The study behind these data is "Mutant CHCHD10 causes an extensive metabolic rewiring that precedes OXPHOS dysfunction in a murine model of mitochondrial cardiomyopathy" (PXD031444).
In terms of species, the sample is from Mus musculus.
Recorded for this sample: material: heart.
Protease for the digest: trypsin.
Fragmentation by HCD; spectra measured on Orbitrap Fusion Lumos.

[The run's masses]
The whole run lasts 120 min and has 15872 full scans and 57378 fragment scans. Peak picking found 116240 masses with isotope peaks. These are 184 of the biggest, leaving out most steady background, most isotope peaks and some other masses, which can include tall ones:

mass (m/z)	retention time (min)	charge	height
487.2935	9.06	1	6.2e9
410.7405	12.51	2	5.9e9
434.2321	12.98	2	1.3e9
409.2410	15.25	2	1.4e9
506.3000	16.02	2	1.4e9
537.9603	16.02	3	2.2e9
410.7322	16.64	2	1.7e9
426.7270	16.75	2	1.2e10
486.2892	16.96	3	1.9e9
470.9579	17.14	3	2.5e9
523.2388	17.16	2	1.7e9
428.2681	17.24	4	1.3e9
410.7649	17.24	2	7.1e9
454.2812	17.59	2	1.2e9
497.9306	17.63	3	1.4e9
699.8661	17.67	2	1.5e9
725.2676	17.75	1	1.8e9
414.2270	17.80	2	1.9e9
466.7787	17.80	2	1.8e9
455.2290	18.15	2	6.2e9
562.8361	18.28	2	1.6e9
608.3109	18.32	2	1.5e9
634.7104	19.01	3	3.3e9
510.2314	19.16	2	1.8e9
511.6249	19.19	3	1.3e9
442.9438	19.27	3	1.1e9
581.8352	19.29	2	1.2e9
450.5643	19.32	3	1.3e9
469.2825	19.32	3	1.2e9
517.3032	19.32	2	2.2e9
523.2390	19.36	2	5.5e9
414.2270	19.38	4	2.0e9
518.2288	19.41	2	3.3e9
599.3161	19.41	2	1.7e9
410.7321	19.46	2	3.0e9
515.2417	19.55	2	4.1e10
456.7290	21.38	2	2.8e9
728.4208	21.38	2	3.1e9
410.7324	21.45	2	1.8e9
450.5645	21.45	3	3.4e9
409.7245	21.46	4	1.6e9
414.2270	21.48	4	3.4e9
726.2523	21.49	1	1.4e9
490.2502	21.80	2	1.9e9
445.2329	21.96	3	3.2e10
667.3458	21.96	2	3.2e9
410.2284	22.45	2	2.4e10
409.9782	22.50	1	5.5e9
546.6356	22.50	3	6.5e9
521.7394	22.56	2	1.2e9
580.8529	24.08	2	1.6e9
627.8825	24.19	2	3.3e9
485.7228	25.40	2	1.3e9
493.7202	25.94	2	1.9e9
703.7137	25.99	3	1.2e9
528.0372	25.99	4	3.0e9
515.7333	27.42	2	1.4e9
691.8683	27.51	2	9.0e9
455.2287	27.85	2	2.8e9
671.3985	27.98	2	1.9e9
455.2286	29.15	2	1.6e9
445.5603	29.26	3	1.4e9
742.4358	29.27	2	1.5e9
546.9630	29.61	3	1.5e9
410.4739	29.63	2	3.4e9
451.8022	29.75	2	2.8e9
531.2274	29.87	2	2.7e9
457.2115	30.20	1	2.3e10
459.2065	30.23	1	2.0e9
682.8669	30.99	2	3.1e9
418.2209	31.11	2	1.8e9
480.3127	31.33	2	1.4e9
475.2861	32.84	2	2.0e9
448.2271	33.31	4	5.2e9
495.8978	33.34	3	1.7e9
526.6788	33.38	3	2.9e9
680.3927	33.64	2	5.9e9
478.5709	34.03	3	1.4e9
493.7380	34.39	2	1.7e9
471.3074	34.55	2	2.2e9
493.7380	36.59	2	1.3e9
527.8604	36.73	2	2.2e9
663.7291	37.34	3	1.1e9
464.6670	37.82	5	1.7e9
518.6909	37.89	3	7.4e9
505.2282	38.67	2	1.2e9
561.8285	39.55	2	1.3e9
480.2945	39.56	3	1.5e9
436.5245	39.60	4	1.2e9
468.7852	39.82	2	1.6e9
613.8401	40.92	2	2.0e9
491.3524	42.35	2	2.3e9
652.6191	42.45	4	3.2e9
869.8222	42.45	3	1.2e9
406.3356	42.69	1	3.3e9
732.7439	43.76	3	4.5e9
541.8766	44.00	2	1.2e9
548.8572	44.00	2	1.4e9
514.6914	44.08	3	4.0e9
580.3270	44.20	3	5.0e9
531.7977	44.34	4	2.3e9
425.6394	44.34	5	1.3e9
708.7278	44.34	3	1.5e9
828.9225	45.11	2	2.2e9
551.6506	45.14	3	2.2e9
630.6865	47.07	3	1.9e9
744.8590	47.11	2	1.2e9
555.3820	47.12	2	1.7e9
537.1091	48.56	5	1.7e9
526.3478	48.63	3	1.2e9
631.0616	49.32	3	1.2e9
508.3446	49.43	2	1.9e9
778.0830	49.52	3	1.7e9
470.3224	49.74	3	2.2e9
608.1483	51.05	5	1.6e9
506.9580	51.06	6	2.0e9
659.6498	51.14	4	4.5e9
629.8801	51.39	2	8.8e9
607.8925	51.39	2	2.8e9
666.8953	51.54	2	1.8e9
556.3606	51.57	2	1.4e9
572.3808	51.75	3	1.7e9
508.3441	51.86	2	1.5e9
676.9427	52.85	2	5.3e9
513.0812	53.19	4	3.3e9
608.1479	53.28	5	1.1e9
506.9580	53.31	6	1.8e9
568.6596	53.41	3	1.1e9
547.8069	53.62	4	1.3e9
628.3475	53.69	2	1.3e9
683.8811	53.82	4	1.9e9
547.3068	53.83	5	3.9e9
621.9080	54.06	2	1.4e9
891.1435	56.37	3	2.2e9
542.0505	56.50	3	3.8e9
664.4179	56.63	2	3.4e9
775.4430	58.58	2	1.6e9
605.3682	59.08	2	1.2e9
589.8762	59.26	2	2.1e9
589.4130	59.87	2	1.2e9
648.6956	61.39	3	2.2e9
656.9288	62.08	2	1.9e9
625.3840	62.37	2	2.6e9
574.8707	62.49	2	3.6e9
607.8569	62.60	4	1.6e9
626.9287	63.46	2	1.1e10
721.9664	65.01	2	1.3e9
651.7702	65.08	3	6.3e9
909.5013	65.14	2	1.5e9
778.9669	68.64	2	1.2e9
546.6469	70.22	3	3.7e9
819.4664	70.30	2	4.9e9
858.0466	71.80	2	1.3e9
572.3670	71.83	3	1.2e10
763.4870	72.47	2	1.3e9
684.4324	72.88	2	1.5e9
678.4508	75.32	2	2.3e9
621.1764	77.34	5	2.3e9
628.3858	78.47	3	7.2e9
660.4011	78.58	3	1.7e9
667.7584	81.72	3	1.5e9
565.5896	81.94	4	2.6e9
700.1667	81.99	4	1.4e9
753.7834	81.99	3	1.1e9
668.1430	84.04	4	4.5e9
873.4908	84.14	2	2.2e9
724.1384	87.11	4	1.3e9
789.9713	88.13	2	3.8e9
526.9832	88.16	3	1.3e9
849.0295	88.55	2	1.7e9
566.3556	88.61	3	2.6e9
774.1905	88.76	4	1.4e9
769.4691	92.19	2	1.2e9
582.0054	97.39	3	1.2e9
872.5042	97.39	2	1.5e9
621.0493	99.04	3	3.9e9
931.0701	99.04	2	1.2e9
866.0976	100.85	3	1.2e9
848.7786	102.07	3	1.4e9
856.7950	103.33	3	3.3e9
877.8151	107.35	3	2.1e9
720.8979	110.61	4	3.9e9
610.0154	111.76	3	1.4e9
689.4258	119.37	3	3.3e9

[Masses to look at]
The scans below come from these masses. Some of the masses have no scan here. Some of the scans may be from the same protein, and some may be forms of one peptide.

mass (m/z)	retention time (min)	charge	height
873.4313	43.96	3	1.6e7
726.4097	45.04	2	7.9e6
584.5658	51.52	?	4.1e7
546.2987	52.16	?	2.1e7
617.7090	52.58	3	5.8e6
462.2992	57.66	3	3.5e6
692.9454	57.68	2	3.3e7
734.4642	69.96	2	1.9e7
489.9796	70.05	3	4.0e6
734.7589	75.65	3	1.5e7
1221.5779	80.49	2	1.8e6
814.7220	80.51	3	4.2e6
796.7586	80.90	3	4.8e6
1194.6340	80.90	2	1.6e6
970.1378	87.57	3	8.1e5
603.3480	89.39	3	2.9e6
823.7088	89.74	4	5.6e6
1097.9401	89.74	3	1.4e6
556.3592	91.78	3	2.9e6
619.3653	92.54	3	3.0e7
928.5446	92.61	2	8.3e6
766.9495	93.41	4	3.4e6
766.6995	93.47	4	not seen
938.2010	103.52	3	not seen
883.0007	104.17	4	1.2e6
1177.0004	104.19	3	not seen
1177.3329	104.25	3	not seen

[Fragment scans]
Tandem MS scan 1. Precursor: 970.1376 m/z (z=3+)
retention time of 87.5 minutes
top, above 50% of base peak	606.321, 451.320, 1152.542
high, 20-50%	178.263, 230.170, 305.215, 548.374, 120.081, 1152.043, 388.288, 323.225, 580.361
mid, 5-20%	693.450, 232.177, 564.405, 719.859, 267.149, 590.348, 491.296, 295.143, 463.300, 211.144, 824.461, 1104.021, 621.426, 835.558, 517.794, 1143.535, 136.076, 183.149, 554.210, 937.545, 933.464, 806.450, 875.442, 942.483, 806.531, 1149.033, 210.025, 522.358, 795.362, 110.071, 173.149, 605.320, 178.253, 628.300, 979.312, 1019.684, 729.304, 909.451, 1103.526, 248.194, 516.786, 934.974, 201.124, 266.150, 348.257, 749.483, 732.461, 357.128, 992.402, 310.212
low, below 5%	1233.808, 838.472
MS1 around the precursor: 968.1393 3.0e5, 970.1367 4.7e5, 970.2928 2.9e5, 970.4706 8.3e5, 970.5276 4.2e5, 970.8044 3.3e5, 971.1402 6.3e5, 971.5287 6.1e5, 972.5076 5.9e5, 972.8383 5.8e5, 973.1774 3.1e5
Annotation: 451.32: y1 +K(+304.21); 580.36: y2 +E; 693.45: y3 +L; 806.53: y4 +I; 875.44: y12++; 1103.53: y16++; 1152.04: y17++ +P; 491.30: b1 +(+304.21)-W; 606.32: b2 +D; 1143.54: y17-NH3++; 463.30: a1; 554.21: internal-PPEDD; 136.08: Imm-Y; 305.22: intact tag; 1104.02: y16++ M+1; 1152.54: y17++ M+1
Interpretation: (+304.21)-WDPPEDDGGC(+57.02)EIQNYILEK(+304.21) with a sodium ion in place of a proton (+21.982 Da) (unlocalised) (prob. 40%); or anything else (prob. 60%)

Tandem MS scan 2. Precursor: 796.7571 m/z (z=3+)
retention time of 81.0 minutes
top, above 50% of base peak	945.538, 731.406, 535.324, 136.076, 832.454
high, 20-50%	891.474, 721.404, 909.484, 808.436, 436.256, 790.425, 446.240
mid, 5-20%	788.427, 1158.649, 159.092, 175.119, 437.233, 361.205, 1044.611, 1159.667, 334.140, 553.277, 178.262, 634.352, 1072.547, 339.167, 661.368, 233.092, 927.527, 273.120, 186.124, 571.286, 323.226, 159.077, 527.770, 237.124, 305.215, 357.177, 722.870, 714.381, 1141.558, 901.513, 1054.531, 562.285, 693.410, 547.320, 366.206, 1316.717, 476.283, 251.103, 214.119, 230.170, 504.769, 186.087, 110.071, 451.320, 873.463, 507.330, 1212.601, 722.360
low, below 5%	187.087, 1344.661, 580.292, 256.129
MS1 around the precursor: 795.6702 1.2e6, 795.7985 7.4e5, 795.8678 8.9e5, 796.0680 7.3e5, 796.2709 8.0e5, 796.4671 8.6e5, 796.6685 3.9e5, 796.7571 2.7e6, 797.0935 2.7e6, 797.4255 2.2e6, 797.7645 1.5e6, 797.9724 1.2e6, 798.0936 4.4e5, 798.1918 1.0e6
Annotation: 175.12: y1 +R; 476.28: y4 +TVT; 547.32: y5 +A; 634.35: y6 +S; 731.41: y7 +P; 366.21: y7++; 832.45: y8 +T; 945.54: y9 +L; 1044.61: y10 +V; 1158.65: y11 +N; 1316.72: y13 +SA; 436.26: b1 +(+304.21)-M; 535.32: b2 +V; 721.40: b3 +W; 808.44: b4 +S; 909.48: b5 +T; 1072.55: b6 +Y; 1344.66: b9 +SAN; 714.38: y7-NH3; 927.53: y9-H2O; 790.43: b4-H2O; 891.47: b5-H2O; 1054.53: b6-H2O; 1212.60: b8-H2O; 507.33: a2; 693.41: a3; 159.08: internal-SA; 186.09: internal-AN; 186.12: internal-NV-CO; 214.12: internal-NV; 233.09: internal-YS-H2O; 251.10: internal-YS; 256.13: internal-PSA; 273.12: internal-SAN; 357.18: internal-TPSA; 136.08: Imm-Y; 159.09: Imm-W; 305.22: intact tag
Interpretation: (+304.21)-MVWSTYSANVLTPSATVTR (prob. 99%)

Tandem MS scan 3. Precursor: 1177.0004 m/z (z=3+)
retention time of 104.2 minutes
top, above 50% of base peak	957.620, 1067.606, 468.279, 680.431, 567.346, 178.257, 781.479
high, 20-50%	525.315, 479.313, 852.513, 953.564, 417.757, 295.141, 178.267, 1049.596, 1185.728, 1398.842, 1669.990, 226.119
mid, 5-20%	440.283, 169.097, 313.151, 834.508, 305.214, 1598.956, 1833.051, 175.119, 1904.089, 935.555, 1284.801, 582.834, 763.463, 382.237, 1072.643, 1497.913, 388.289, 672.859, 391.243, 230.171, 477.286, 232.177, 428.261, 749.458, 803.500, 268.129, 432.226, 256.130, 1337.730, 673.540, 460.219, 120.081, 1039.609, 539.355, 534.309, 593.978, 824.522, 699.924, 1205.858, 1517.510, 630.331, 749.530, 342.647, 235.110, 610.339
Annotation: 175.12: y1 +R; 428.26: y4 +GPV; 525.32: y5 +P; 957.62: y6 +K(+304.21); 479.31: y6++; 1072.64: y7 +D; 1185.73: y8 +L; 1284.80: y9 +V; 1398.84: y10 +N; 699.92: y10++; 1497.91: y11 +V; 749.46: y11++; 1598.96: y12 +T; 1669.99: y13 +A; 1833.05: y14 +Y; 1904.09: y15 +A; 468.28: b1 +(+304.21)-Y; 567.35: b2 +V; 680.43: b3 +I; 781.48: b4 +T; 852.51: b5 +A; 953.56: b6 +T; 1067.61: b7 +N; 763.46: b4-H2O; 834.51: b5-H2O; 935.56: b6-H2O; 1049.60: b7-H2O; 440.28: a1; 539.36: a2; 824.52: a5; 1039.61: a7; 169.10: internal-PA; 226.12: internal-PAG; 235.11: internal-SF; 295.14: internal-TNP-H2O; 313.15: internal-TNP; 460.22: internal-PAGSF; 120.08: Imm-F; 305.21: intact tag
Interpretation: (+304.21)-YVITATNPAGSFVAYATVNVLDK(+304.21)PGPVR (prob. 99%)

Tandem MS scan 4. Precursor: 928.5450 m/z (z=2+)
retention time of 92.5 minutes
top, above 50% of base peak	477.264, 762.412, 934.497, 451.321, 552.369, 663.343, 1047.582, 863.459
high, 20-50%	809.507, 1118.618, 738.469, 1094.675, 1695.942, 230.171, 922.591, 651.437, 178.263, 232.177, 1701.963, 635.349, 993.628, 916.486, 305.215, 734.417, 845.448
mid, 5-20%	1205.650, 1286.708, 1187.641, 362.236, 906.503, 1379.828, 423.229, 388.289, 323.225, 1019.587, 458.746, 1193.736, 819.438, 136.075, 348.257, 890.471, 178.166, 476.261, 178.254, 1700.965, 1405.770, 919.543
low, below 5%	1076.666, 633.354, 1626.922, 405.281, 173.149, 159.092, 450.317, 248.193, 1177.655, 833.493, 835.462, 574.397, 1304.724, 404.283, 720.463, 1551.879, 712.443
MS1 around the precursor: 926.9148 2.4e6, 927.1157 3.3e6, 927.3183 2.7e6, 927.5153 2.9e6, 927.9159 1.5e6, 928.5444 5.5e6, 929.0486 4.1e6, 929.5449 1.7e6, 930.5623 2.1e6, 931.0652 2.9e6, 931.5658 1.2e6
Annotation: 451.32: y1 +K(+304.21); 552.37: y2 +T; 651.44: y3 +V; 738.47: y4 +S; 809.51: y5 +A; 922.59: y6 +L; 993.63: y7 +A; 1094.68: y8 +T; 1193.74: y9 +V; 1379.83: y10 +W; 362.24: b1 +(+304.21)-G; 477.26: b2 +D; 663.34: b3 +W; 762.41: b4 +V; 863.46: b5 +T; 934.50: b6 +A; 1047.58: b7 +L; 1118.62: b8 +A; 1205.65: b9 +S; 1304.72: b10 +V; 1405.77: b11 +T; 720.46: y4-H2O; 1076.67: y8-H2O; 845.45: b5-H2O; 916.49: b6-H2O; 1187.64: b9-H2O; 1286.71: b10-H2O; 635.35: a3; 734.42: a4; 835.46: a5; 906.50: a6; 1019.59: a7; 1177.66: a9; 919.54: precursor-H2O++; 159.09: Imm-W; 305.22: intact tag
Interpretation: (+304.21)-GDWVTALASVTK(+304.21) (prob. 99%)

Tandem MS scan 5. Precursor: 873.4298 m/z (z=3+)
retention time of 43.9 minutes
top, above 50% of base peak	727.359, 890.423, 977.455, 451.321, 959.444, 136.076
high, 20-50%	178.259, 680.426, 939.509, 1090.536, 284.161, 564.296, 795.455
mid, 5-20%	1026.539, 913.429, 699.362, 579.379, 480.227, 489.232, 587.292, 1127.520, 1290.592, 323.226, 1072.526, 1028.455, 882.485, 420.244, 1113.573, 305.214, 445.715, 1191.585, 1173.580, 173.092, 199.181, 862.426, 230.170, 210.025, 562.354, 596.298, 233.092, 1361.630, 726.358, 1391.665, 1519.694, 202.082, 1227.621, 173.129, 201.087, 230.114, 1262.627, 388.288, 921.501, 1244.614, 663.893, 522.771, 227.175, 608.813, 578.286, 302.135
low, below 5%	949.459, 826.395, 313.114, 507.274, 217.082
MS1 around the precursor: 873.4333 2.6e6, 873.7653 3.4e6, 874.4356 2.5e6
Annotation: 451.32: y1 +K(+304.21); 579.38: y2 +Q; 680.43: y3 +T; 795.46: y4 +D; 882.49: y5 +S; 939.51: y6 +G; 1026.54: y7 +S; 1113.57: y8 +S; 1227.62: y9 +N; 420.24: b1 +(+304.21)-D; 507.27: b2 +S; 564.30: b3 +G; 727.36: b4 +Y; 890.42: b5 +Y; 977.46: b6 +S; 1090.54: b7 +L; 1191.59: b8 +T; 1262.63: b9 +A; 1391.67: b10 +E; 562.35: y2-NH3; 921.50: y6-H2O; 959.44: b6-H2O; 1072.53: b7-H2O; 1173.58: b8-H2O; 1244.61: b9-H2O; 699.36: a4; 862.43: a5; 949.46: a6; 173.09: internal-TA; 201.09: internal-AE; 202.08: internal-NS; 217.08: internal-DT; 230.11: internal-TQ; 302.14: internal-TAE; 136.08: Imm-Y; 305.21: intact tag
Interpretation: (+304.21)-DSGYYSLTAENSSGSDTQK(+304.21) (prob. 99%)

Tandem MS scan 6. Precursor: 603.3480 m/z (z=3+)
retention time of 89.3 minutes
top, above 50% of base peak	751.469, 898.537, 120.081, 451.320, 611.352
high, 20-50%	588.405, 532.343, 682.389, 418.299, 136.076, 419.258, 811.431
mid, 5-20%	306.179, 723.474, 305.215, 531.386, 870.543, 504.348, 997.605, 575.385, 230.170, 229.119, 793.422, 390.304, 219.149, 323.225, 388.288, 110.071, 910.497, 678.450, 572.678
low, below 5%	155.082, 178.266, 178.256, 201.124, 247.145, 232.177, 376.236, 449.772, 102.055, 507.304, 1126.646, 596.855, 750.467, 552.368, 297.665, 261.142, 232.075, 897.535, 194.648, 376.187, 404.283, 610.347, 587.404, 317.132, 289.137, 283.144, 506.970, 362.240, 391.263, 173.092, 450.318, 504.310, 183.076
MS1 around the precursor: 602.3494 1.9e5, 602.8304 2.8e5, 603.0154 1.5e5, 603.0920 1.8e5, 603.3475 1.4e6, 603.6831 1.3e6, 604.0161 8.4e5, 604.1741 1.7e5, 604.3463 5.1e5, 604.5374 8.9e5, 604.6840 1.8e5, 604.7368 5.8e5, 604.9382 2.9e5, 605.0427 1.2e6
Annotation: 451.32: y1 +K(+304.21); 611.35: y2 +C(+57.02); 306.18: y2++; 682.39: y3 +A; 811.43: y4 +E; 910.50: y5 +V; 418.30: b1 +(+304.21)-I; 531.39: b2 +I; 588.41: b3 +G; 751.47: b4 +Y; 898.54: b5 +F; 997.61: b6 +V; 1126.65: b7 +E; 297.67: y2-NH3++; 793.42: y4-H2O; 390.30: a1; 723.47: a4; 870.54: a5; 201.12: internal-VE-CO; 219.15: internal-FV-CO; 229.12: internal-VE; 232.08: internal-AC(+57.02); 247.15: internal-FV; 376.19: internal-FVE; 102.06: Imm-E; 120.08: Imm-F; 136.08: Imm-Y; 305.22: intact tag
Interpretation: (+304.21)-IIGYFVEAC(+57.02)K(+304.21) (prob. 99%)

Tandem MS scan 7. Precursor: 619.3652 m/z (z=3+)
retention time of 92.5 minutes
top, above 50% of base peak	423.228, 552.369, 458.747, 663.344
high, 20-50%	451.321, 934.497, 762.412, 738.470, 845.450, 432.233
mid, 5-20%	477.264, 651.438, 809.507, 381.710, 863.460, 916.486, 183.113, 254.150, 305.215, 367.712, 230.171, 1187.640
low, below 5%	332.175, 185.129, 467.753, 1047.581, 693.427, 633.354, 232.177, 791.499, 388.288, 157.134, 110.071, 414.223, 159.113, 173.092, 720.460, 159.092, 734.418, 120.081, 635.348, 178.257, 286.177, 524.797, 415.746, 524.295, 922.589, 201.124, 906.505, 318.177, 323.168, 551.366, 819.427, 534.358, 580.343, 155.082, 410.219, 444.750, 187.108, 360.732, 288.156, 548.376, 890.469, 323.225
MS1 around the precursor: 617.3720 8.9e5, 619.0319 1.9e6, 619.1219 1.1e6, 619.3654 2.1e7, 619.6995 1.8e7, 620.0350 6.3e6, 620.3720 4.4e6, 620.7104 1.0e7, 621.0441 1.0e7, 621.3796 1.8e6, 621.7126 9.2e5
Same neutral mass as scan 4, at another charge and at about the same time. Recurring here: scan 4's b6, b7, y1, y2, y3, y4, y5 and y6.
Annotation: 451.32: y1 +K(+304.21); 552.37: y2 +T; 651.44: y3 +V; 738.47: y4 +S; 809.51: y5 +A; 922.59: y6 +L; 477.26: b2 +(+304.21)-GD; 663.34: b3 +W; 762.41: b4 +V; 863.46: b5 +T; 934.50: b6 +A; 1047.58: b7 +L; 534.36: y2-H2O; 720.46: y4-H2O; 360.73: y4-H2O++; 791.50: y5-H2O; 845.45: b5-H2O; 916.49: b6-H2O; 1187.64: b9-H2O; 635.35: a3; 734.42: a4; 906.51: a6; 155.08: internal-TA-H2O; 157.13: internal-AL-CO; 159.11: internal-SV-CO; 173.09: internal-TA; 183.11: internal-VT-H2O; 185.13: internal-AL; 187.11: internal-SV; 201.12: internal-VT; 286.18: internal-TAL; 288.16: internal-SVT; 159.09: Imm-W; 305.22: intact tag
Interpretation: (+304.21)-GDWVTALASVTK(+304.21) (prob. 99%)

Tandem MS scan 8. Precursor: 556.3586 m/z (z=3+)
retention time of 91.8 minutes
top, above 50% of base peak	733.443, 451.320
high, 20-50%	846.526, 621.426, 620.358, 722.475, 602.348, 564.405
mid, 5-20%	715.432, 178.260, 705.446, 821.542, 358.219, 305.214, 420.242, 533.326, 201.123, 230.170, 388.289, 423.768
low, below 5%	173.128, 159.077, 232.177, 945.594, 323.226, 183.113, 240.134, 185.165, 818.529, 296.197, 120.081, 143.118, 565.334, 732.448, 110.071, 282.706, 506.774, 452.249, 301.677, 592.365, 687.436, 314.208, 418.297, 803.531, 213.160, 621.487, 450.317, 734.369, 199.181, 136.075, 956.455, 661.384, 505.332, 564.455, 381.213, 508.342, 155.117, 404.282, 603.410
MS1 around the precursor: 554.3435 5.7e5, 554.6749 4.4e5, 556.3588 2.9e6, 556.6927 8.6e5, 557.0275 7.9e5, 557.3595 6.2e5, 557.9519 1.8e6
Annotation: 451.32: y1 +K(+304.21); 564.41: y2 +L; 282.71: y2++; 621.43: y3 +G; 722.48: y4 +T; 821.54: y5 +V; 420.24: b1 +(+304.21)-D; 533.33: b2 +L; 620.36: b3 +S; 733.44: b4 +L; 846.53: b5 +I; 945.59: b6 +V; 705.45: y4-NH3; 803.53: y5-H2O; 602.35: b3-H2O; 715.43: b4-H2O; 505.33: a2; 592.37: a3; 818.53: a5; 159.08: internal-TG; 173.13: internal-LS-CO; 183.11: internal-LS-H2O; 185.17: internal-IV-CO; 201.12: internal-LS; 213.16: internal-IV; 296.20: internal-LSL-H2O; 314.21: internal-LSL; 305.21: intact tag
Interpretation: (+304.21)-DLSLIVTGLK(+304.21) (prob. 99%)

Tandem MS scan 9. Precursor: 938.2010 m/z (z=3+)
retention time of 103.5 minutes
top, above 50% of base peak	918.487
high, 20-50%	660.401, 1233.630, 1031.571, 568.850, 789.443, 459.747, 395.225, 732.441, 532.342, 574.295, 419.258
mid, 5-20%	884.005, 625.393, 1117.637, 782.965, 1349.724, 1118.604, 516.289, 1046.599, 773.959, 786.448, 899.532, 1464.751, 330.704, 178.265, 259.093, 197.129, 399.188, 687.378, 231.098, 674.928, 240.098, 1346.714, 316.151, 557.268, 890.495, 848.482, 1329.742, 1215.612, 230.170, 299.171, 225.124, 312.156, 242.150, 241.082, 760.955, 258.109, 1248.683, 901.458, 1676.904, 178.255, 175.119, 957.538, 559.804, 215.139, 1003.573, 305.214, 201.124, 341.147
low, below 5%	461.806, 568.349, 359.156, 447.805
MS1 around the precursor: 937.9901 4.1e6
Annotation: 175.12: y1 +R; 574.30: y5; 687.38: y6 +I; 786.45: y7 +V; 899.53: y8 +L; 1046.60: y9 +F; 1117.64: y10 +A; 1248.68: y11 +M; 1349.72: y12 +T; 1464.75: y13 +D; 1676.90: y15 +LV; 461.81: b3++ +(+304.21)-K(+304.21)GQ; 568.85: b5++ +VD; 625.39: b6++ +L; 674.93: b7++ +V; 732.44: b8++ +D; 782.97: b9++ +T; 848.48: b10++ +M; 884.01: b11++ +A; 957.54: b12++ +F; 557.27: y5-NH3; 773.96: b9-H2O++; 316.15: internal-VDT; 305.21: intact tag
Interpretation: (+304.21)-K(+304.21)GQVDLVDTMAFLVIPNSTR (prob. 99%)

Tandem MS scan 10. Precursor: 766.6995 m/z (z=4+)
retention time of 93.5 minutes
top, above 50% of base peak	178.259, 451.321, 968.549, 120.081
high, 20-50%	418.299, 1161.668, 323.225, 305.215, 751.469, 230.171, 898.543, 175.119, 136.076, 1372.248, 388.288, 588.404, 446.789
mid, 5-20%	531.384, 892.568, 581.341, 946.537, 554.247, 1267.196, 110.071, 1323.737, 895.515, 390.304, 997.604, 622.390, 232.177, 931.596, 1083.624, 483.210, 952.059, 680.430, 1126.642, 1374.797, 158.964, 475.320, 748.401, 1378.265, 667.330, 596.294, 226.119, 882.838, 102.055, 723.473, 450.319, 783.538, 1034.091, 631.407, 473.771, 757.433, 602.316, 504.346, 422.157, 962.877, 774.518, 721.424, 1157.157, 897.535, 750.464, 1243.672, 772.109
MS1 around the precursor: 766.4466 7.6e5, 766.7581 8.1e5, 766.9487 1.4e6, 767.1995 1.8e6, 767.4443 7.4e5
Against scan 6, this peptide measures about 1255.75 Da heavier. The peaks in common include that scan's b1, b2, b3, b4, b5, b6 and b7.
Annotation: 175.12: y1 +R; 892.57: y4 +K(+304.21)WV; 446.79: y4++; 1161.67: y7 +PGD; 581.34: y7++; 1034.09: y12++; 1083.62: y13++ +V; 1157.16: y14++ +F; 1267.20: y16++ +GY; 1323.74: y17++ +I; 882.84: y17+++; 418.30: b1 +(+304.21)-I; 531.38: b2 +I; 588.40: b3 +G; 751.47: b4 +Y; 898.54: b5 +F; 997.60: b6 +V; 1126.64: b7 +E; 895.52: b10++ +AC(+57.02)K(+304.21); 952.06: b11++ +L; 390.30: a1; 723.47: a4; 102.06: Imm-E; 120.08: Imm-F; 136.08: Imm-Y; 305.22: intact tag
Interpretation: (+304.21)-IIGYFVEAC(+57.02)K(+304.21)LPGDK(+304.21)WVR (prob. 99%)

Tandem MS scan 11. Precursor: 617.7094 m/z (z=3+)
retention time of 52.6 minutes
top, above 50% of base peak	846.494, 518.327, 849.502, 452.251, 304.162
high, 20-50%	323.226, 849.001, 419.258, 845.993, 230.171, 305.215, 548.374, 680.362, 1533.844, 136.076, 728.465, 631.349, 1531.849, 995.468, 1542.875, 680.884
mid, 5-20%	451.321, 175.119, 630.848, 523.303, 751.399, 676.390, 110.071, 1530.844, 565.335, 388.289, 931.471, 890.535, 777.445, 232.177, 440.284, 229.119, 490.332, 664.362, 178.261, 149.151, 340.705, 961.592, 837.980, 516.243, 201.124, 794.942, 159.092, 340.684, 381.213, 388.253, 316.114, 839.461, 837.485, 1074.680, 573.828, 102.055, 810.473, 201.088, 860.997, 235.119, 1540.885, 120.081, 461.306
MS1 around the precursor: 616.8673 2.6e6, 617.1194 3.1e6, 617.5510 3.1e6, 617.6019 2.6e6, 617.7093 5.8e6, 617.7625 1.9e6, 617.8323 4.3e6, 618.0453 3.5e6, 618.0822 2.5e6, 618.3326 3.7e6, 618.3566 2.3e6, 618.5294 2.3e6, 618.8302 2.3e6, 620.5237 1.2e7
Annotation: 451.32: y1 +K(+304.21); 548.37: y2 +P; 961.59: y5 +WAR; 1074.68: y6 +I; 419.26: b1 +(+304.21)-N; 664.36: b4 +SAS; 777.45: b5 +L; 890.54: b6 +I; 159.09: Imm-W; 305.22: intact tag
Interpretation: (+304.21)-NSASLIWARPK(+304.21) (prob. 90%)

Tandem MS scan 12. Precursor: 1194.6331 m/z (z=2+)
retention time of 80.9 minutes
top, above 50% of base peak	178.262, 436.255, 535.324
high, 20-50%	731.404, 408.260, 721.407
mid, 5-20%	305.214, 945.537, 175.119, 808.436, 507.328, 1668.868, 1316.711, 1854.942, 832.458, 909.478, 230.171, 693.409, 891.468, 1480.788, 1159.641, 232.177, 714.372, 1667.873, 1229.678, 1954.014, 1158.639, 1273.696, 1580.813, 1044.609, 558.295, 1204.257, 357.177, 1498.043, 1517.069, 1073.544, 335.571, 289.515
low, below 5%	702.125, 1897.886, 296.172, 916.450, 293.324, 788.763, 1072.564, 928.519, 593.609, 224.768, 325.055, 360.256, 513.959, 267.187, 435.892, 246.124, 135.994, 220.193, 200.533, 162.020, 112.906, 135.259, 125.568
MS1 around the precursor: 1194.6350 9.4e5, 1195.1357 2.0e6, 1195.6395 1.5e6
Same neutral mass as scan 2, in a different charge state and at about the same time. The peaks in common include scan 2's b6, y1, y7, y8, y9, y10, y11 and y13.
Annotation: 175.12: y1 +R; 731.40: y7; 832.46: y8 +T; 945.54: y9 +L; 1044.61: y10 +V; 1158.64: y11 +N; 1229.68: y12 +A; 1316.71: y13 +S; 1580.81: y15 +TY; 1667.87: y16 +S; 436.26: b1 +(+304.21)-M; 535.32: b2 +V; 721.41: b3 +W; 808.44: b4 +S; 909.48: b5 +T; 1072.56: b6 +Y; 714.37: y7-NH3; 928.52: y9-NH3; 891.47: b5-H2O; 408.26: a1; 507.33: a2; 693.41: a3; 357.18: internal-TPSA; 305.21: intact tag; 1159.64: y11 M+1; 1668.87: y16 M+1
Interpretation: (+304.21)-MVWSTYSANVLTPSATVTR (prob. 99%)

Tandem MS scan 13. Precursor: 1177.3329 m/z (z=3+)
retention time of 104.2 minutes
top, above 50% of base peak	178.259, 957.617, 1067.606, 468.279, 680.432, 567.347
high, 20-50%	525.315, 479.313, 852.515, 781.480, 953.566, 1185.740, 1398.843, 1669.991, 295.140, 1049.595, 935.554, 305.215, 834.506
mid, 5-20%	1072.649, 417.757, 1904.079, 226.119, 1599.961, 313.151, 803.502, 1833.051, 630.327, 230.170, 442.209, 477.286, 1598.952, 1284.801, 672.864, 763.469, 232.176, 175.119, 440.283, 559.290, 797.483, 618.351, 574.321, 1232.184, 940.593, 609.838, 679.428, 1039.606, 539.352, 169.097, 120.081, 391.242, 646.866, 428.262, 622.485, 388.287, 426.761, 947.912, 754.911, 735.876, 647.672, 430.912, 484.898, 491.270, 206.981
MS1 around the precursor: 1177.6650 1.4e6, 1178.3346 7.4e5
Annotation: 175.12: y1 +R; 428.26: y4 +GPV; 525.32: y5 +P; 957.62: y6 +K(+304.21); 479.31: y6++; 1072.65: y7 +D; 1185.74: y8 +L; 1284.80: y9 +V; 1398.84: y10 +N; 1598.95: y12 +TV; 1669.99: y13 +A; 1833.05: y14 +Y; 1904.08: y15 +A; 468.28: b1 +(+304.21)-Y; 567.35: b2 +V; 680.43: b3 +I; 781.48: b4 +T; 852.52: b5 +A; 953.57: b6 +T; 1067.61: b7 +N; 940.59: y6-NH3; 763.47: b4-H2O; 834.51: b5-H2O; 935.55: b6-H2O; 1049.60: b7-H2O; 440.28: a1; 539.35: a2; 1039.61: a7; 169.10: internal-PA; 226.12: internal-PAG; 295.14: internal-TNP-H2O; 313.15: internal-TNP; 559.29: internal-PAGSFV; 120.08: Imm-F; 305.22: intact tag; 1599.96: y12 M+1
Interpretation: (+304.21)-YVITATNPAGSFVAYATVNVLDK(+304.21)PGPVR with an M+1 precursor (prob. 99%)

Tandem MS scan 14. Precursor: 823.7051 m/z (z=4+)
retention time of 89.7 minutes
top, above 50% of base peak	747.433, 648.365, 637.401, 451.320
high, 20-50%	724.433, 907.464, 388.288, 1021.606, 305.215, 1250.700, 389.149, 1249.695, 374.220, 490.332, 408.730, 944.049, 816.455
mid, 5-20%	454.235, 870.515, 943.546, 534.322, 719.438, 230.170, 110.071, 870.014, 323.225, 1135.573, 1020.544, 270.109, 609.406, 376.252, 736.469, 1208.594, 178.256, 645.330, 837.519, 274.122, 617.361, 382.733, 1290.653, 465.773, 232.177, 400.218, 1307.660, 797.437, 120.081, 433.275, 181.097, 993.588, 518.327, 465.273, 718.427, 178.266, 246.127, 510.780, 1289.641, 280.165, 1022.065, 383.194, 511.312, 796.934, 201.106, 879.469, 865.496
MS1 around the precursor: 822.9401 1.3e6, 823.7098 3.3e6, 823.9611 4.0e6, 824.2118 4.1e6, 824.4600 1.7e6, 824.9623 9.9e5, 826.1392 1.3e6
Annotation: 451.32: y1 +K(+304.21); 637.40: y2 +W; 724.43: y3 +S; 1021.61: y6 +PTV; 1249.70: y8 +PM; 870.01: y10++ +GK(+304.21); 943.55: y11++ +F; 376.25: b1 +(+304.21)-A; 433.28: b2 +G; 534.32: b3 +T; 648.37: b4 +N; 747.43: b5 +V; 907.46: b6 +C(+57.02); 1020.54: b7 +L; 1135.57: b8 +D; 1307.66: b10 +AT; 1022.07: b14++; 1289.64: b10-H2O; 719.44: a5; 879.47: a6; 246.13: internal-C(+57.02)L-CO; 274.12: internal-C(+57.02)L; 389.15: internal-C(+57.02)LD; 490.33: internal-GK(+304.21); 718.43: internal-GK(+304.21)PM; 736.47: internal-VFGK(+304.21); 120.08: Imm-F; 305.22: intact tag; 870.52: y10++ M+1; 944.05: y11++ M+1; 1250.70: y8 M+1; 1290.65: b10-H2O M+1
Interpretation: (+304.21)-AGTNVC(+57.02)LDATVFGK(+304.21)PMPTVSWK(+304.21) (prob. 99%)

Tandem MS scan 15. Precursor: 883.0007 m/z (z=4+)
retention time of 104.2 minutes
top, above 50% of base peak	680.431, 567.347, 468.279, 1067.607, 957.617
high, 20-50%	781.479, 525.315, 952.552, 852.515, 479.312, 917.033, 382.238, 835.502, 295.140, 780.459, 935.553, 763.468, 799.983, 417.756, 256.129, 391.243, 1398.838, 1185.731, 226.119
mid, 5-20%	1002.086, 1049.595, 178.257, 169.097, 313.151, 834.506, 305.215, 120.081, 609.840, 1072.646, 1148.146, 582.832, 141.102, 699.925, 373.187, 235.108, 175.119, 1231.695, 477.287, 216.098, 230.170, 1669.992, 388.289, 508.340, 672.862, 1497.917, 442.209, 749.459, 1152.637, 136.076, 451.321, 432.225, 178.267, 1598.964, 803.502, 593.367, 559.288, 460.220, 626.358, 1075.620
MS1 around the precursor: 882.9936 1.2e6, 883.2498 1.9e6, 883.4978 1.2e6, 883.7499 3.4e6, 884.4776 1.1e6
The same neutral mass as scan 3, in a different charge state and at about the same time. Recurring here: scan 3's y7, y8, y10, y10++, y11, y11++, y12 and y13.
Annotation: 175.12: y1 +R; 525.32: y5; 957.62: y6 +K(+304.21); 479.31: y6++; 1072.65: y7 +D; 1185.73: y8 +L; 593.37: y8++; 1398.84: y10 +NV; 699.93: y10++; 1497.92: y11 +V; 749.46: y11++; 1598.96: y12 +T; 799.98: y12++; 1669.99: y13 +A; 835.50: y13++; 917.03: y14++ +Y; 952.55: y15++ +A; 1002.09: y16++ +V; 1075.62: y17++ +F; 1231.70: y21++; 468.28: b1 +(+304.21)-Y; 567.35: b2 +V; 680.43: b3 +I; 781.48: b4 +T; 852.52: b5 +A; 1067.61: b7 +TN; 763.47: b4-H2O; 834.51: b5-H2O; 935.55: b6-H2O; 1049.60: b7-H2O; 141.10: internal-PA-CO; 169.10: internal-PA; 216.10: internal-TN; 226.12: internal-PAG; 235.11: internal-SF; 295.14: internal-TNP-H2O; 313.15: internal-TNP; 460.22: internal-PAGSF; 559.29: internal-PAGSFV; 120.08: Imm-F; 136.08: Imm-Y; 305.22: intact tag
Interpretation: (+304.21)-YVITATNPAGSFVAYATVNVLDK(+304.21)PGPVR (prob. 99%)

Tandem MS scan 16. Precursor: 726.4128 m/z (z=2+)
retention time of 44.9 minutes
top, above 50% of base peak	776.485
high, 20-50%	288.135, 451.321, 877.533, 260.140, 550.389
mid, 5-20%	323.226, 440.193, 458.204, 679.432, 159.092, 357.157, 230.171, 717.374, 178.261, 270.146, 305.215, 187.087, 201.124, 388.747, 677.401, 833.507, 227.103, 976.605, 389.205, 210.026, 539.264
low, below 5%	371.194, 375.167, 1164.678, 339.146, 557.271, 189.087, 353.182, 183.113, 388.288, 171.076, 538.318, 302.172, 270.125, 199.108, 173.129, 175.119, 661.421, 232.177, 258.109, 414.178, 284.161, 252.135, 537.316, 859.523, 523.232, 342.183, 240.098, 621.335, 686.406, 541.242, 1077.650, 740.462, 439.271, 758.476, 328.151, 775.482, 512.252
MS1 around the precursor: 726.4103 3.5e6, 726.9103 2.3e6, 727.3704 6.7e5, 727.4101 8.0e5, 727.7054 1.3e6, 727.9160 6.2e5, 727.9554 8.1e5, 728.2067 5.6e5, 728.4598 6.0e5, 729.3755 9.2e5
Annotation: 451.32: y1 +K(+304.21); 550.39: y2 +V; 679.43: y3 +E; 776.49: y4 +P; 877.53: y5 +T; 439.27: y5++; 976.61: y6 +V; 1077.65: y7 +T; 1164.68: y8 +S; 288.14: b2 +TW; 375.17: b3 +S; 661.42: y3-H2O; 758.48: y4-H2O; 859.52: y5-H2O; 270.13: b2-H2O; 357.16: b3-H2O; 458.20: b4-H2O; 557.27: b5-H2O; 260.14: a2; 171.08: internal-ST-H2O; 173.13: internal-TV-CO; 183.11: internal-TV-H2O; 189.09: internal-ST; 199.11: internal-TP; 201.12: internal-TV; 227.10: internal-PE; 284.16: internal-TVT-H2O; 302.17: internal-TVT; 328.15: internal-TPE; 389.21: internal-STVT; 159.09: Imm-W; 305.22: intact tag
Interpretation: TWSTVTPEVK(+304.21) (prob. 90%)

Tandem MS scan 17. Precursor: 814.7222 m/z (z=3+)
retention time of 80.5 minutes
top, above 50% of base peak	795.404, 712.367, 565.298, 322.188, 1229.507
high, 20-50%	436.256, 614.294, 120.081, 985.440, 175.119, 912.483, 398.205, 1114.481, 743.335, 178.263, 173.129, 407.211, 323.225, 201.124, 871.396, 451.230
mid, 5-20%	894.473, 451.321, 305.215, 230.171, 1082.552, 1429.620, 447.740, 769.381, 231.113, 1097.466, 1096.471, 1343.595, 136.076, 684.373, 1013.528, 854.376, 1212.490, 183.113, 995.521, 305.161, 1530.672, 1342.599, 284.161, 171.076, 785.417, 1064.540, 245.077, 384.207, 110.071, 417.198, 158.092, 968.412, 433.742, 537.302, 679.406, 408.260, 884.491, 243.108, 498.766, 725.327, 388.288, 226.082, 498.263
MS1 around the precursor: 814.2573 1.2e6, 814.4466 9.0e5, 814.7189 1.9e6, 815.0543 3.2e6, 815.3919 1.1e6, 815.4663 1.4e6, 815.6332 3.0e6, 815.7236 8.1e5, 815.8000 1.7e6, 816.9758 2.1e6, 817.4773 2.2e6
Annotation: 175.12: y1 +R; 322.19: y2 +F; 451.23: y3 +E; 614.29: y4 +Y; 743.34: y5 +E; 871.40: y6 +Q; 985.44: y7 +N; 1114.48: y8 +E; 1229.51: y9 +D; 1342.60: y10 +L; 1429.62: y11 +S; 1530.67: y12 +T; 436.26: b1 +(+304.21)-M; 565.30: b2 +E; 712.37: b3 +F; 912.48: b5 +TV; 1013.53: b6 +T; 158.09: y1-NH3; 305.16: y2-NH3; 725.33: y5-H2O; 854.38: y6-NH3; 968.41: y7-NH3; 1096.47: y8-H2O; 1212.49: y9-NH3; 795.40: b4-H2O; 894.47: b5-H2O; 995.52: b6-H2O; 1082.55: b7-H2O; 408.26: a1; 537.30: a2; 684.37: a3; 884.49: a5; 173.13: internal-TV-CO; 183.11: internal-TV-H2O; 201.12: internal-TV; 243.11: internal-NQ; 245.08: internal-DE; 417.20: internal-TSLD; 120.08: Imm-F; 136.08: Imm-Y; 305.22: intact tag; 1097.47: y8-H2O M+1; 1343.60: y10 M+1
Interpretation: (+304.21)-MEFTVTSLDENQEYEFR (prob. 99%)

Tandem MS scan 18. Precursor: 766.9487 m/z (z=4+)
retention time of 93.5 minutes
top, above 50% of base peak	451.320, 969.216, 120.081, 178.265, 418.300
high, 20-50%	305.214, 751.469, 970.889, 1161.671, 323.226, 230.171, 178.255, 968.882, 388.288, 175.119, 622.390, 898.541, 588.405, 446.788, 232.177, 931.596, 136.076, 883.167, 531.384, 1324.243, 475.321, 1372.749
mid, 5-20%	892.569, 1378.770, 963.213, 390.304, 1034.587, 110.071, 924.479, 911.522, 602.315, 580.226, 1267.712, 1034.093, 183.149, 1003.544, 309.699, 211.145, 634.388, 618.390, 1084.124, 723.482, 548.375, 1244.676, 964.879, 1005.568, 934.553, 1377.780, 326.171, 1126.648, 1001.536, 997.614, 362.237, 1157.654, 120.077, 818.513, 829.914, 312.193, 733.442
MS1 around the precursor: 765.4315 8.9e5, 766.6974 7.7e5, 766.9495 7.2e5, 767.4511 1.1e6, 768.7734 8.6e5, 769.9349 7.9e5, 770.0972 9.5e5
Annotation: 175.12: y1 +R; 892.57: y4 +K(+304.21)WV; 446.79: y4++; 1161.67: y7 +PGD; 1034.09: y12++; 418.30: b1 +(+304.21)-I; 531.38: b2 +I; 588.41: b3 +G; 751.47: b4 +Y; 898.54: b5 +F; 997.61: b6 +V; 1126.65: b7 +E; 390.30: a1; 120.08: Imm-F; 136.08: Imm-Y; 305.21: intact tag; 1034.59: y12++ M+1
Interpretation: (+304.21)-IIGYFVEAC(+57.02)K(+304.21)LPGDK(+304.21)WVR with an M+1 precursor (prob. 99%)

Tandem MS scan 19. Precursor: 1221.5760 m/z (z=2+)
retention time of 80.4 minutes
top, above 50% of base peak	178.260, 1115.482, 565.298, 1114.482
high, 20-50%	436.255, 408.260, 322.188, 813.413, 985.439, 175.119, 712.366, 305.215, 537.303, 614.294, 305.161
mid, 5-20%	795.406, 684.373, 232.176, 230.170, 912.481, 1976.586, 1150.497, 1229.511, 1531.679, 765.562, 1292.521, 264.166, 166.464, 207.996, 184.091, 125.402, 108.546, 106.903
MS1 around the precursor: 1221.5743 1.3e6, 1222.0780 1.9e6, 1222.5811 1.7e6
The same neutral mass as scan 17, at another charge and at about the same time. The peaks in common include that scan's b3, b5, y1, y2, y4, y7, y8 and y9.
Annotation: 175.12: y1 +R; 322.19: y2 +F; 614.29: y4 +YE; 985.44: y7 +NQE; 1114.48: y8 +E; 1229.51: y9 +D; 436.26: b1 +(+304.21)-M; 565.30: b2 +E; 712.37: b3 +F; 813.41: b4 +T; 912.48: b5 +V; 305.16: y2-NH3; 795.41: b4-H2O; 408.26: a1; 537.30: a2; 684.37: a3; 305.22: intact tag; 1115.48: y8 M+1
Interpretation: (+304.21)-MEFTVTSLDENQEYEFR (prob. 99%)

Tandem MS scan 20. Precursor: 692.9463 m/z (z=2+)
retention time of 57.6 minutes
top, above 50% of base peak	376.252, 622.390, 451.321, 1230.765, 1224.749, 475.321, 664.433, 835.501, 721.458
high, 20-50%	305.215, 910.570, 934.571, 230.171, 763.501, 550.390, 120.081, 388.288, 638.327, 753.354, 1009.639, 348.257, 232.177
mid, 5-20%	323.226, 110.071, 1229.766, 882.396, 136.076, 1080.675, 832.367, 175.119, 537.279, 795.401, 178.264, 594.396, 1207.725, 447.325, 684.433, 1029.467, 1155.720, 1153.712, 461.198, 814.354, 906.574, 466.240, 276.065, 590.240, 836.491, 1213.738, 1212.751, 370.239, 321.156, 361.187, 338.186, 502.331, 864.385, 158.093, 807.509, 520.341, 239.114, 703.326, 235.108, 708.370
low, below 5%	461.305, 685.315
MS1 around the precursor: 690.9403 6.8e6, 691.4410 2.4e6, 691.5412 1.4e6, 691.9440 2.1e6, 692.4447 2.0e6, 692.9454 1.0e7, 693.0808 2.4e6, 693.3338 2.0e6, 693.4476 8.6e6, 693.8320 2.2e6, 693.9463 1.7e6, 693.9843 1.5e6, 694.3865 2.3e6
Annotation: 451.32: y1 +K(+304.21); 550.39: y2 +V; 664.43: y3 +N; 763.50: y4 +V; 910.57: y5 +F; 1009.64: y6 +V; 376.25: b1 +(+304.21)-A; 475.32: b2 +V; 622.39: b3 +F; 721.46: b4 +V; 835.50: b5 +N; 934.57: b6 +V; 348.26: a1; 447.33: a2; 594.40: a3; 807.51: a5; 906.57: a6; 684.43: precursor-NH3++; 361.19: internal-FVN; 120.08: Imm-F; 305.22: intact tag
Interpretation: (+304.21)-AVFVNVK(+304.21) (prob. 99%)

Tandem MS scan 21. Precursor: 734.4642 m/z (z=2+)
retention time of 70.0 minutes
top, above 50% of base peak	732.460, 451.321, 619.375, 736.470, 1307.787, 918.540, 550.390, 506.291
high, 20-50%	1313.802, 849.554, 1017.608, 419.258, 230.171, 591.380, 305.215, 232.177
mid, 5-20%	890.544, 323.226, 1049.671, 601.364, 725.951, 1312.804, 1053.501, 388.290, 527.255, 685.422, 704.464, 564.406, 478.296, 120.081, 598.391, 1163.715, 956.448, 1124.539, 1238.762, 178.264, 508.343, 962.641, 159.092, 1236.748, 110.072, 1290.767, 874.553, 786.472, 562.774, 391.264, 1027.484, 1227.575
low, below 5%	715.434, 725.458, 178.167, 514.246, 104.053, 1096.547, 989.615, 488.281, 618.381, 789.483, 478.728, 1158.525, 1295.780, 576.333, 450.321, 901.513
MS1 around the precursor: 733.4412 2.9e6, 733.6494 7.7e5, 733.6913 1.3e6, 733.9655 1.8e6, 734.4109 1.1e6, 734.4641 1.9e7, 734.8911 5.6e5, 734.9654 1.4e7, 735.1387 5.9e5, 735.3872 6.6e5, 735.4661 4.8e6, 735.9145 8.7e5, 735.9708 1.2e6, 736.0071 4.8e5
Annotation: 451.32: y1 +K(+304.21); 550.39: y2 +V; 736.47: y3 +W; 849.55: y4 +L; 962.64: y5 +L; 1049.67: y6 +S; 419.26: b1 +(+304.21)-N; 506.29: b2 +S; 619.38: b3 +L; 732.46: b4 +L; 918.54: b5 +W; 1017.61: b6 +V; 488.28: b2-H2O; 601.36: b3-H2O; 715.43: b4-NH3; 901.51: b5-NH3; 391.26: a1; 478.30: a2; 591.38: a3; 704.46: a4; 890.54: a5; 989.62: a6; 725.46: precursor-H2O++; 725.95: precursor-NH3++; 159.09: Imm-W; 305.22: intact tag
Interpretation: (+304.21)-NSLLWVK(+304.21) (prob. 50%); or (+304.21)-NSILWVK(+304.21) (prob. 50%)

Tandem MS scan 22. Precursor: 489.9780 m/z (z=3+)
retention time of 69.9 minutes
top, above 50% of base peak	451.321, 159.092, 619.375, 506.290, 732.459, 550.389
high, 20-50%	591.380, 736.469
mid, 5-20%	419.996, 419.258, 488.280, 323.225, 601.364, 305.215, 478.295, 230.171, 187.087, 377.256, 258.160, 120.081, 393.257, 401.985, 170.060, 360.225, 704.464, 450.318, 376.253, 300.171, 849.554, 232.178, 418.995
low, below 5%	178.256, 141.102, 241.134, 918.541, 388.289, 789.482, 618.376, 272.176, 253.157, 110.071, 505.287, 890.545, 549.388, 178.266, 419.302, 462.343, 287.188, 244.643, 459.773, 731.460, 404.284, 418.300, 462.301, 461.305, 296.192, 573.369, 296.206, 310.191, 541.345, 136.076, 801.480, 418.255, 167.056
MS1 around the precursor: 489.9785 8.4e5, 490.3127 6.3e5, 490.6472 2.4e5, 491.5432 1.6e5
Annotation: 451.32: y1 +K(+304.21); 550.39: y2 +V; 736.47: y3 +W; 849.55: y4 +L; 419.26: b1 +(+304.21)-N; 506.29: b2 +S; 619.38: b3 +L; 732.46: b4 +L; 918.54: b5 +W; 360.23: y3-NH3++; 488.28: b2-H2O; 601.36: b3-H2O; 478.30: a2; 591.38: a3; 704.46: a4; 890.55: a5; 272.18: internal-LW-CO; 300.17: internal-LW; 159.09: Imm-W; 305.22: intact tag
Interpretation: (+304.21)-NSLLWVK(+304.21) (prob. 50%); or (+304.21)-NSILWVK(+304.21) (prob. 50%)

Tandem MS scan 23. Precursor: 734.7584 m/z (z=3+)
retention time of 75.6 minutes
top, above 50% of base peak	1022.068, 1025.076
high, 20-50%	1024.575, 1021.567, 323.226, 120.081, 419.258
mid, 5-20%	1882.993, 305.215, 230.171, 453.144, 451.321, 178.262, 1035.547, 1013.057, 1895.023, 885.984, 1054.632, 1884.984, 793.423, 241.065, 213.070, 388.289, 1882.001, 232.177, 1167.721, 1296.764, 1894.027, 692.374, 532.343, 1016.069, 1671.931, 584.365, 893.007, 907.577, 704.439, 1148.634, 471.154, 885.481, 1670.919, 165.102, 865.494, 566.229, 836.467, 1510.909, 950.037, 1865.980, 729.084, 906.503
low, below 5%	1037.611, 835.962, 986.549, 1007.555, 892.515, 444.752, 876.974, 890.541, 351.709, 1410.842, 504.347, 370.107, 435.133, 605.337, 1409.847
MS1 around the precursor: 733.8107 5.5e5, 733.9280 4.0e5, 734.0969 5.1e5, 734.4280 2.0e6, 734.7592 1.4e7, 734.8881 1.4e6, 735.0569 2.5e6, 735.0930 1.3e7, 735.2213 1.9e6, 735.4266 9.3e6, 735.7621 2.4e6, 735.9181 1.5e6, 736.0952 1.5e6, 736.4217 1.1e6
Annotation: 451.32: y1 +K(+304.21); 907.58: y5; 1054.63: y6 +F; 1167.72: y7 +L; 584.37: y7++; 1296.76: y8 +E; 1409.85: y9 +L; 1510.91: y10 +T; 1670.92: y11 +C(+57.02); 835.96: y11++; 892.52: y12++ +L; 419.26: b1 +(+304.21)-N; 532.34: b2 +L; 692.37: b3 +C(+57.02); 793.42: b4 +T; 906.50: b5 +L; 1035.55: b6 +E; 1148.63: b7 +L; 704.44: y3-NH3; 890.54: y5-NH3; 1037.61: y6-NH3; 504.35: a2; 1007.56: a6; 729.08: precursor-NH3+++; 120.08: Imm-F; 305.22: intact tag; 836.47: y11++ M+1; 1410.84: y9 M+1; 1671.93: y11 M+1
Interpretation: (+304.21)-NLC(+57.02)TLELFSVNRK(+304.21) (prob. 99%)

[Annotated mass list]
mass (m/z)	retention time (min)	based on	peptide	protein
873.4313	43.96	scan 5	(+304.21)-DSGYYSLTAENSSGSDTQK(+304.21)	Ttn
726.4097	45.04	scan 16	TWSTVTPEVK(+304.21)	Ttn
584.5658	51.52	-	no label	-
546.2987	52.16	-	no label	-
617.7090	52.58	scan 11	(+304.21)-NSASLIWARPK(+304.21)	Ttn
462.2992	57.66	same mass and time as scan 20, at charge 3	(+304.21)-AVFVNVK(+304.21)	Ttn
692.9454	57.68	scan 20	(+304.21)-AVFVNVK(+304.21)	Ttn
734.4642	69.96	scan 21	(+304.21)-NSLLWVK(+304.21) (I or L uncertain)	Ttn (or a close relative)
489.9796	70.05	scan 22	(+304.21)-NSLLWVK(+304.21) (I or L uncertain)	Ttn (or a close relative)
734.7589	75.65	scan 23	(+304.21)-NLC(+57.02)TLELFSVNRK(+304.21)	Ttn
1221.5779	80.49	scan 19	(+304.21)-MEFTVTSLDENQEYEFR	Ttn
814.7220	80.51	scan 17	(+304.21)-MEFTVTSLDENQEYEFR	Ttn
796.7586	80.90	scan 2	(+304.21)-MVWSTYSANVLTPSATVTR	Ttn
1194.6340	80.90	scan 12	(+304.21)-MVWSTYSANVLTPSATVTR	Ttn
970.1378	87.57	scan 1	(+304.21)-WDPPEDDGGC(+57.02)EIQNYILEK(+304.21) and a sodium ion in place of a proton (+21.982 Da), position not fixed by the fragments (only a guess)	Ttn, if the peptide is right
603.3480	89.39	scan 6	(+304.21)-IIGYFVEAC(+57.02)K(+304.21)	Ttn
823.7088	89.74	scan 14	(+304.21)-AGTNVC(+57.02)LDATVFGK(+304.21)PMPTVSWK(+304.21)	Ttn
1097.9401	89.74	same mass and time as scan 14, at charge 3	(+304.21)-AGTNVC(+57.02)LDATVFGK(+304.21)PMPTVSWK(+304.21)	Ttn
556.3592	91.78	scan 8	(+304.21)-DLSLIVTGLK(+304.21)	Ttn
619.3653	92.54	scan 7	(+304.21)-GDWVTALASVTK(+304.21)	Ttn
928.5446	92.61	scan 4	(+304.21)-GDWVTALASVTK(+304.21)	Ttn
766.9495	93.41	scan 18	(+304.21)-IIGYFVEAC(+57.02)K(+304.21)LPGDK(+304.21)WVR with an M+1 precursor	Ttn
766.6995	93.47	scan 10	(+304.21)-IIGYFVEAC(+57.02)K(+304.21)LPGDK(+304.21)WVR	Ttn
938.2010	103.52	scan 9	(+304.21)-K(+304.21)GQVDLVDTMAFLVIPNSTR	Ttn
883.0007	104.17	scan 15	(+304.21)-YVITATNPAGSFVAYATVNVLDK(+304.21)PGPVR	Ttn
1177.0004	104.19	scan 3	(+304.21)-YVITATNPAGSFVAYATVNVLDK(+304.21)PGPVR	Ttn
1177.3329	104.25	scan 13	(+304.21)-YVITATNPAGSFVAYATVNVLDK(+304.21)PGPVR with an M+1 precursor	Ttn

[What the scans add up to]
- Scans 2, 3, 4, 5, 6, 7, 8, 9, 10, 11, 12, 13, 14, 15, 16, 17, 18, 19, 20, 21, 22 and 23: 15 peptides of Titin (Ttn, A2ASS6). These scans cover residues 20063-20090, 20130-20148, 20349-20365, 20440-20459, 20477-20483, 20533-20542, 20644-20653, 20754-20772, 20826-20837, 20923-20929, 20993-21003, 21010-21027, 21098-21119 and 21138-21150 of its 35213 residues. 1 of the peptides could also come from a close relative. Scan 1 may belong here too.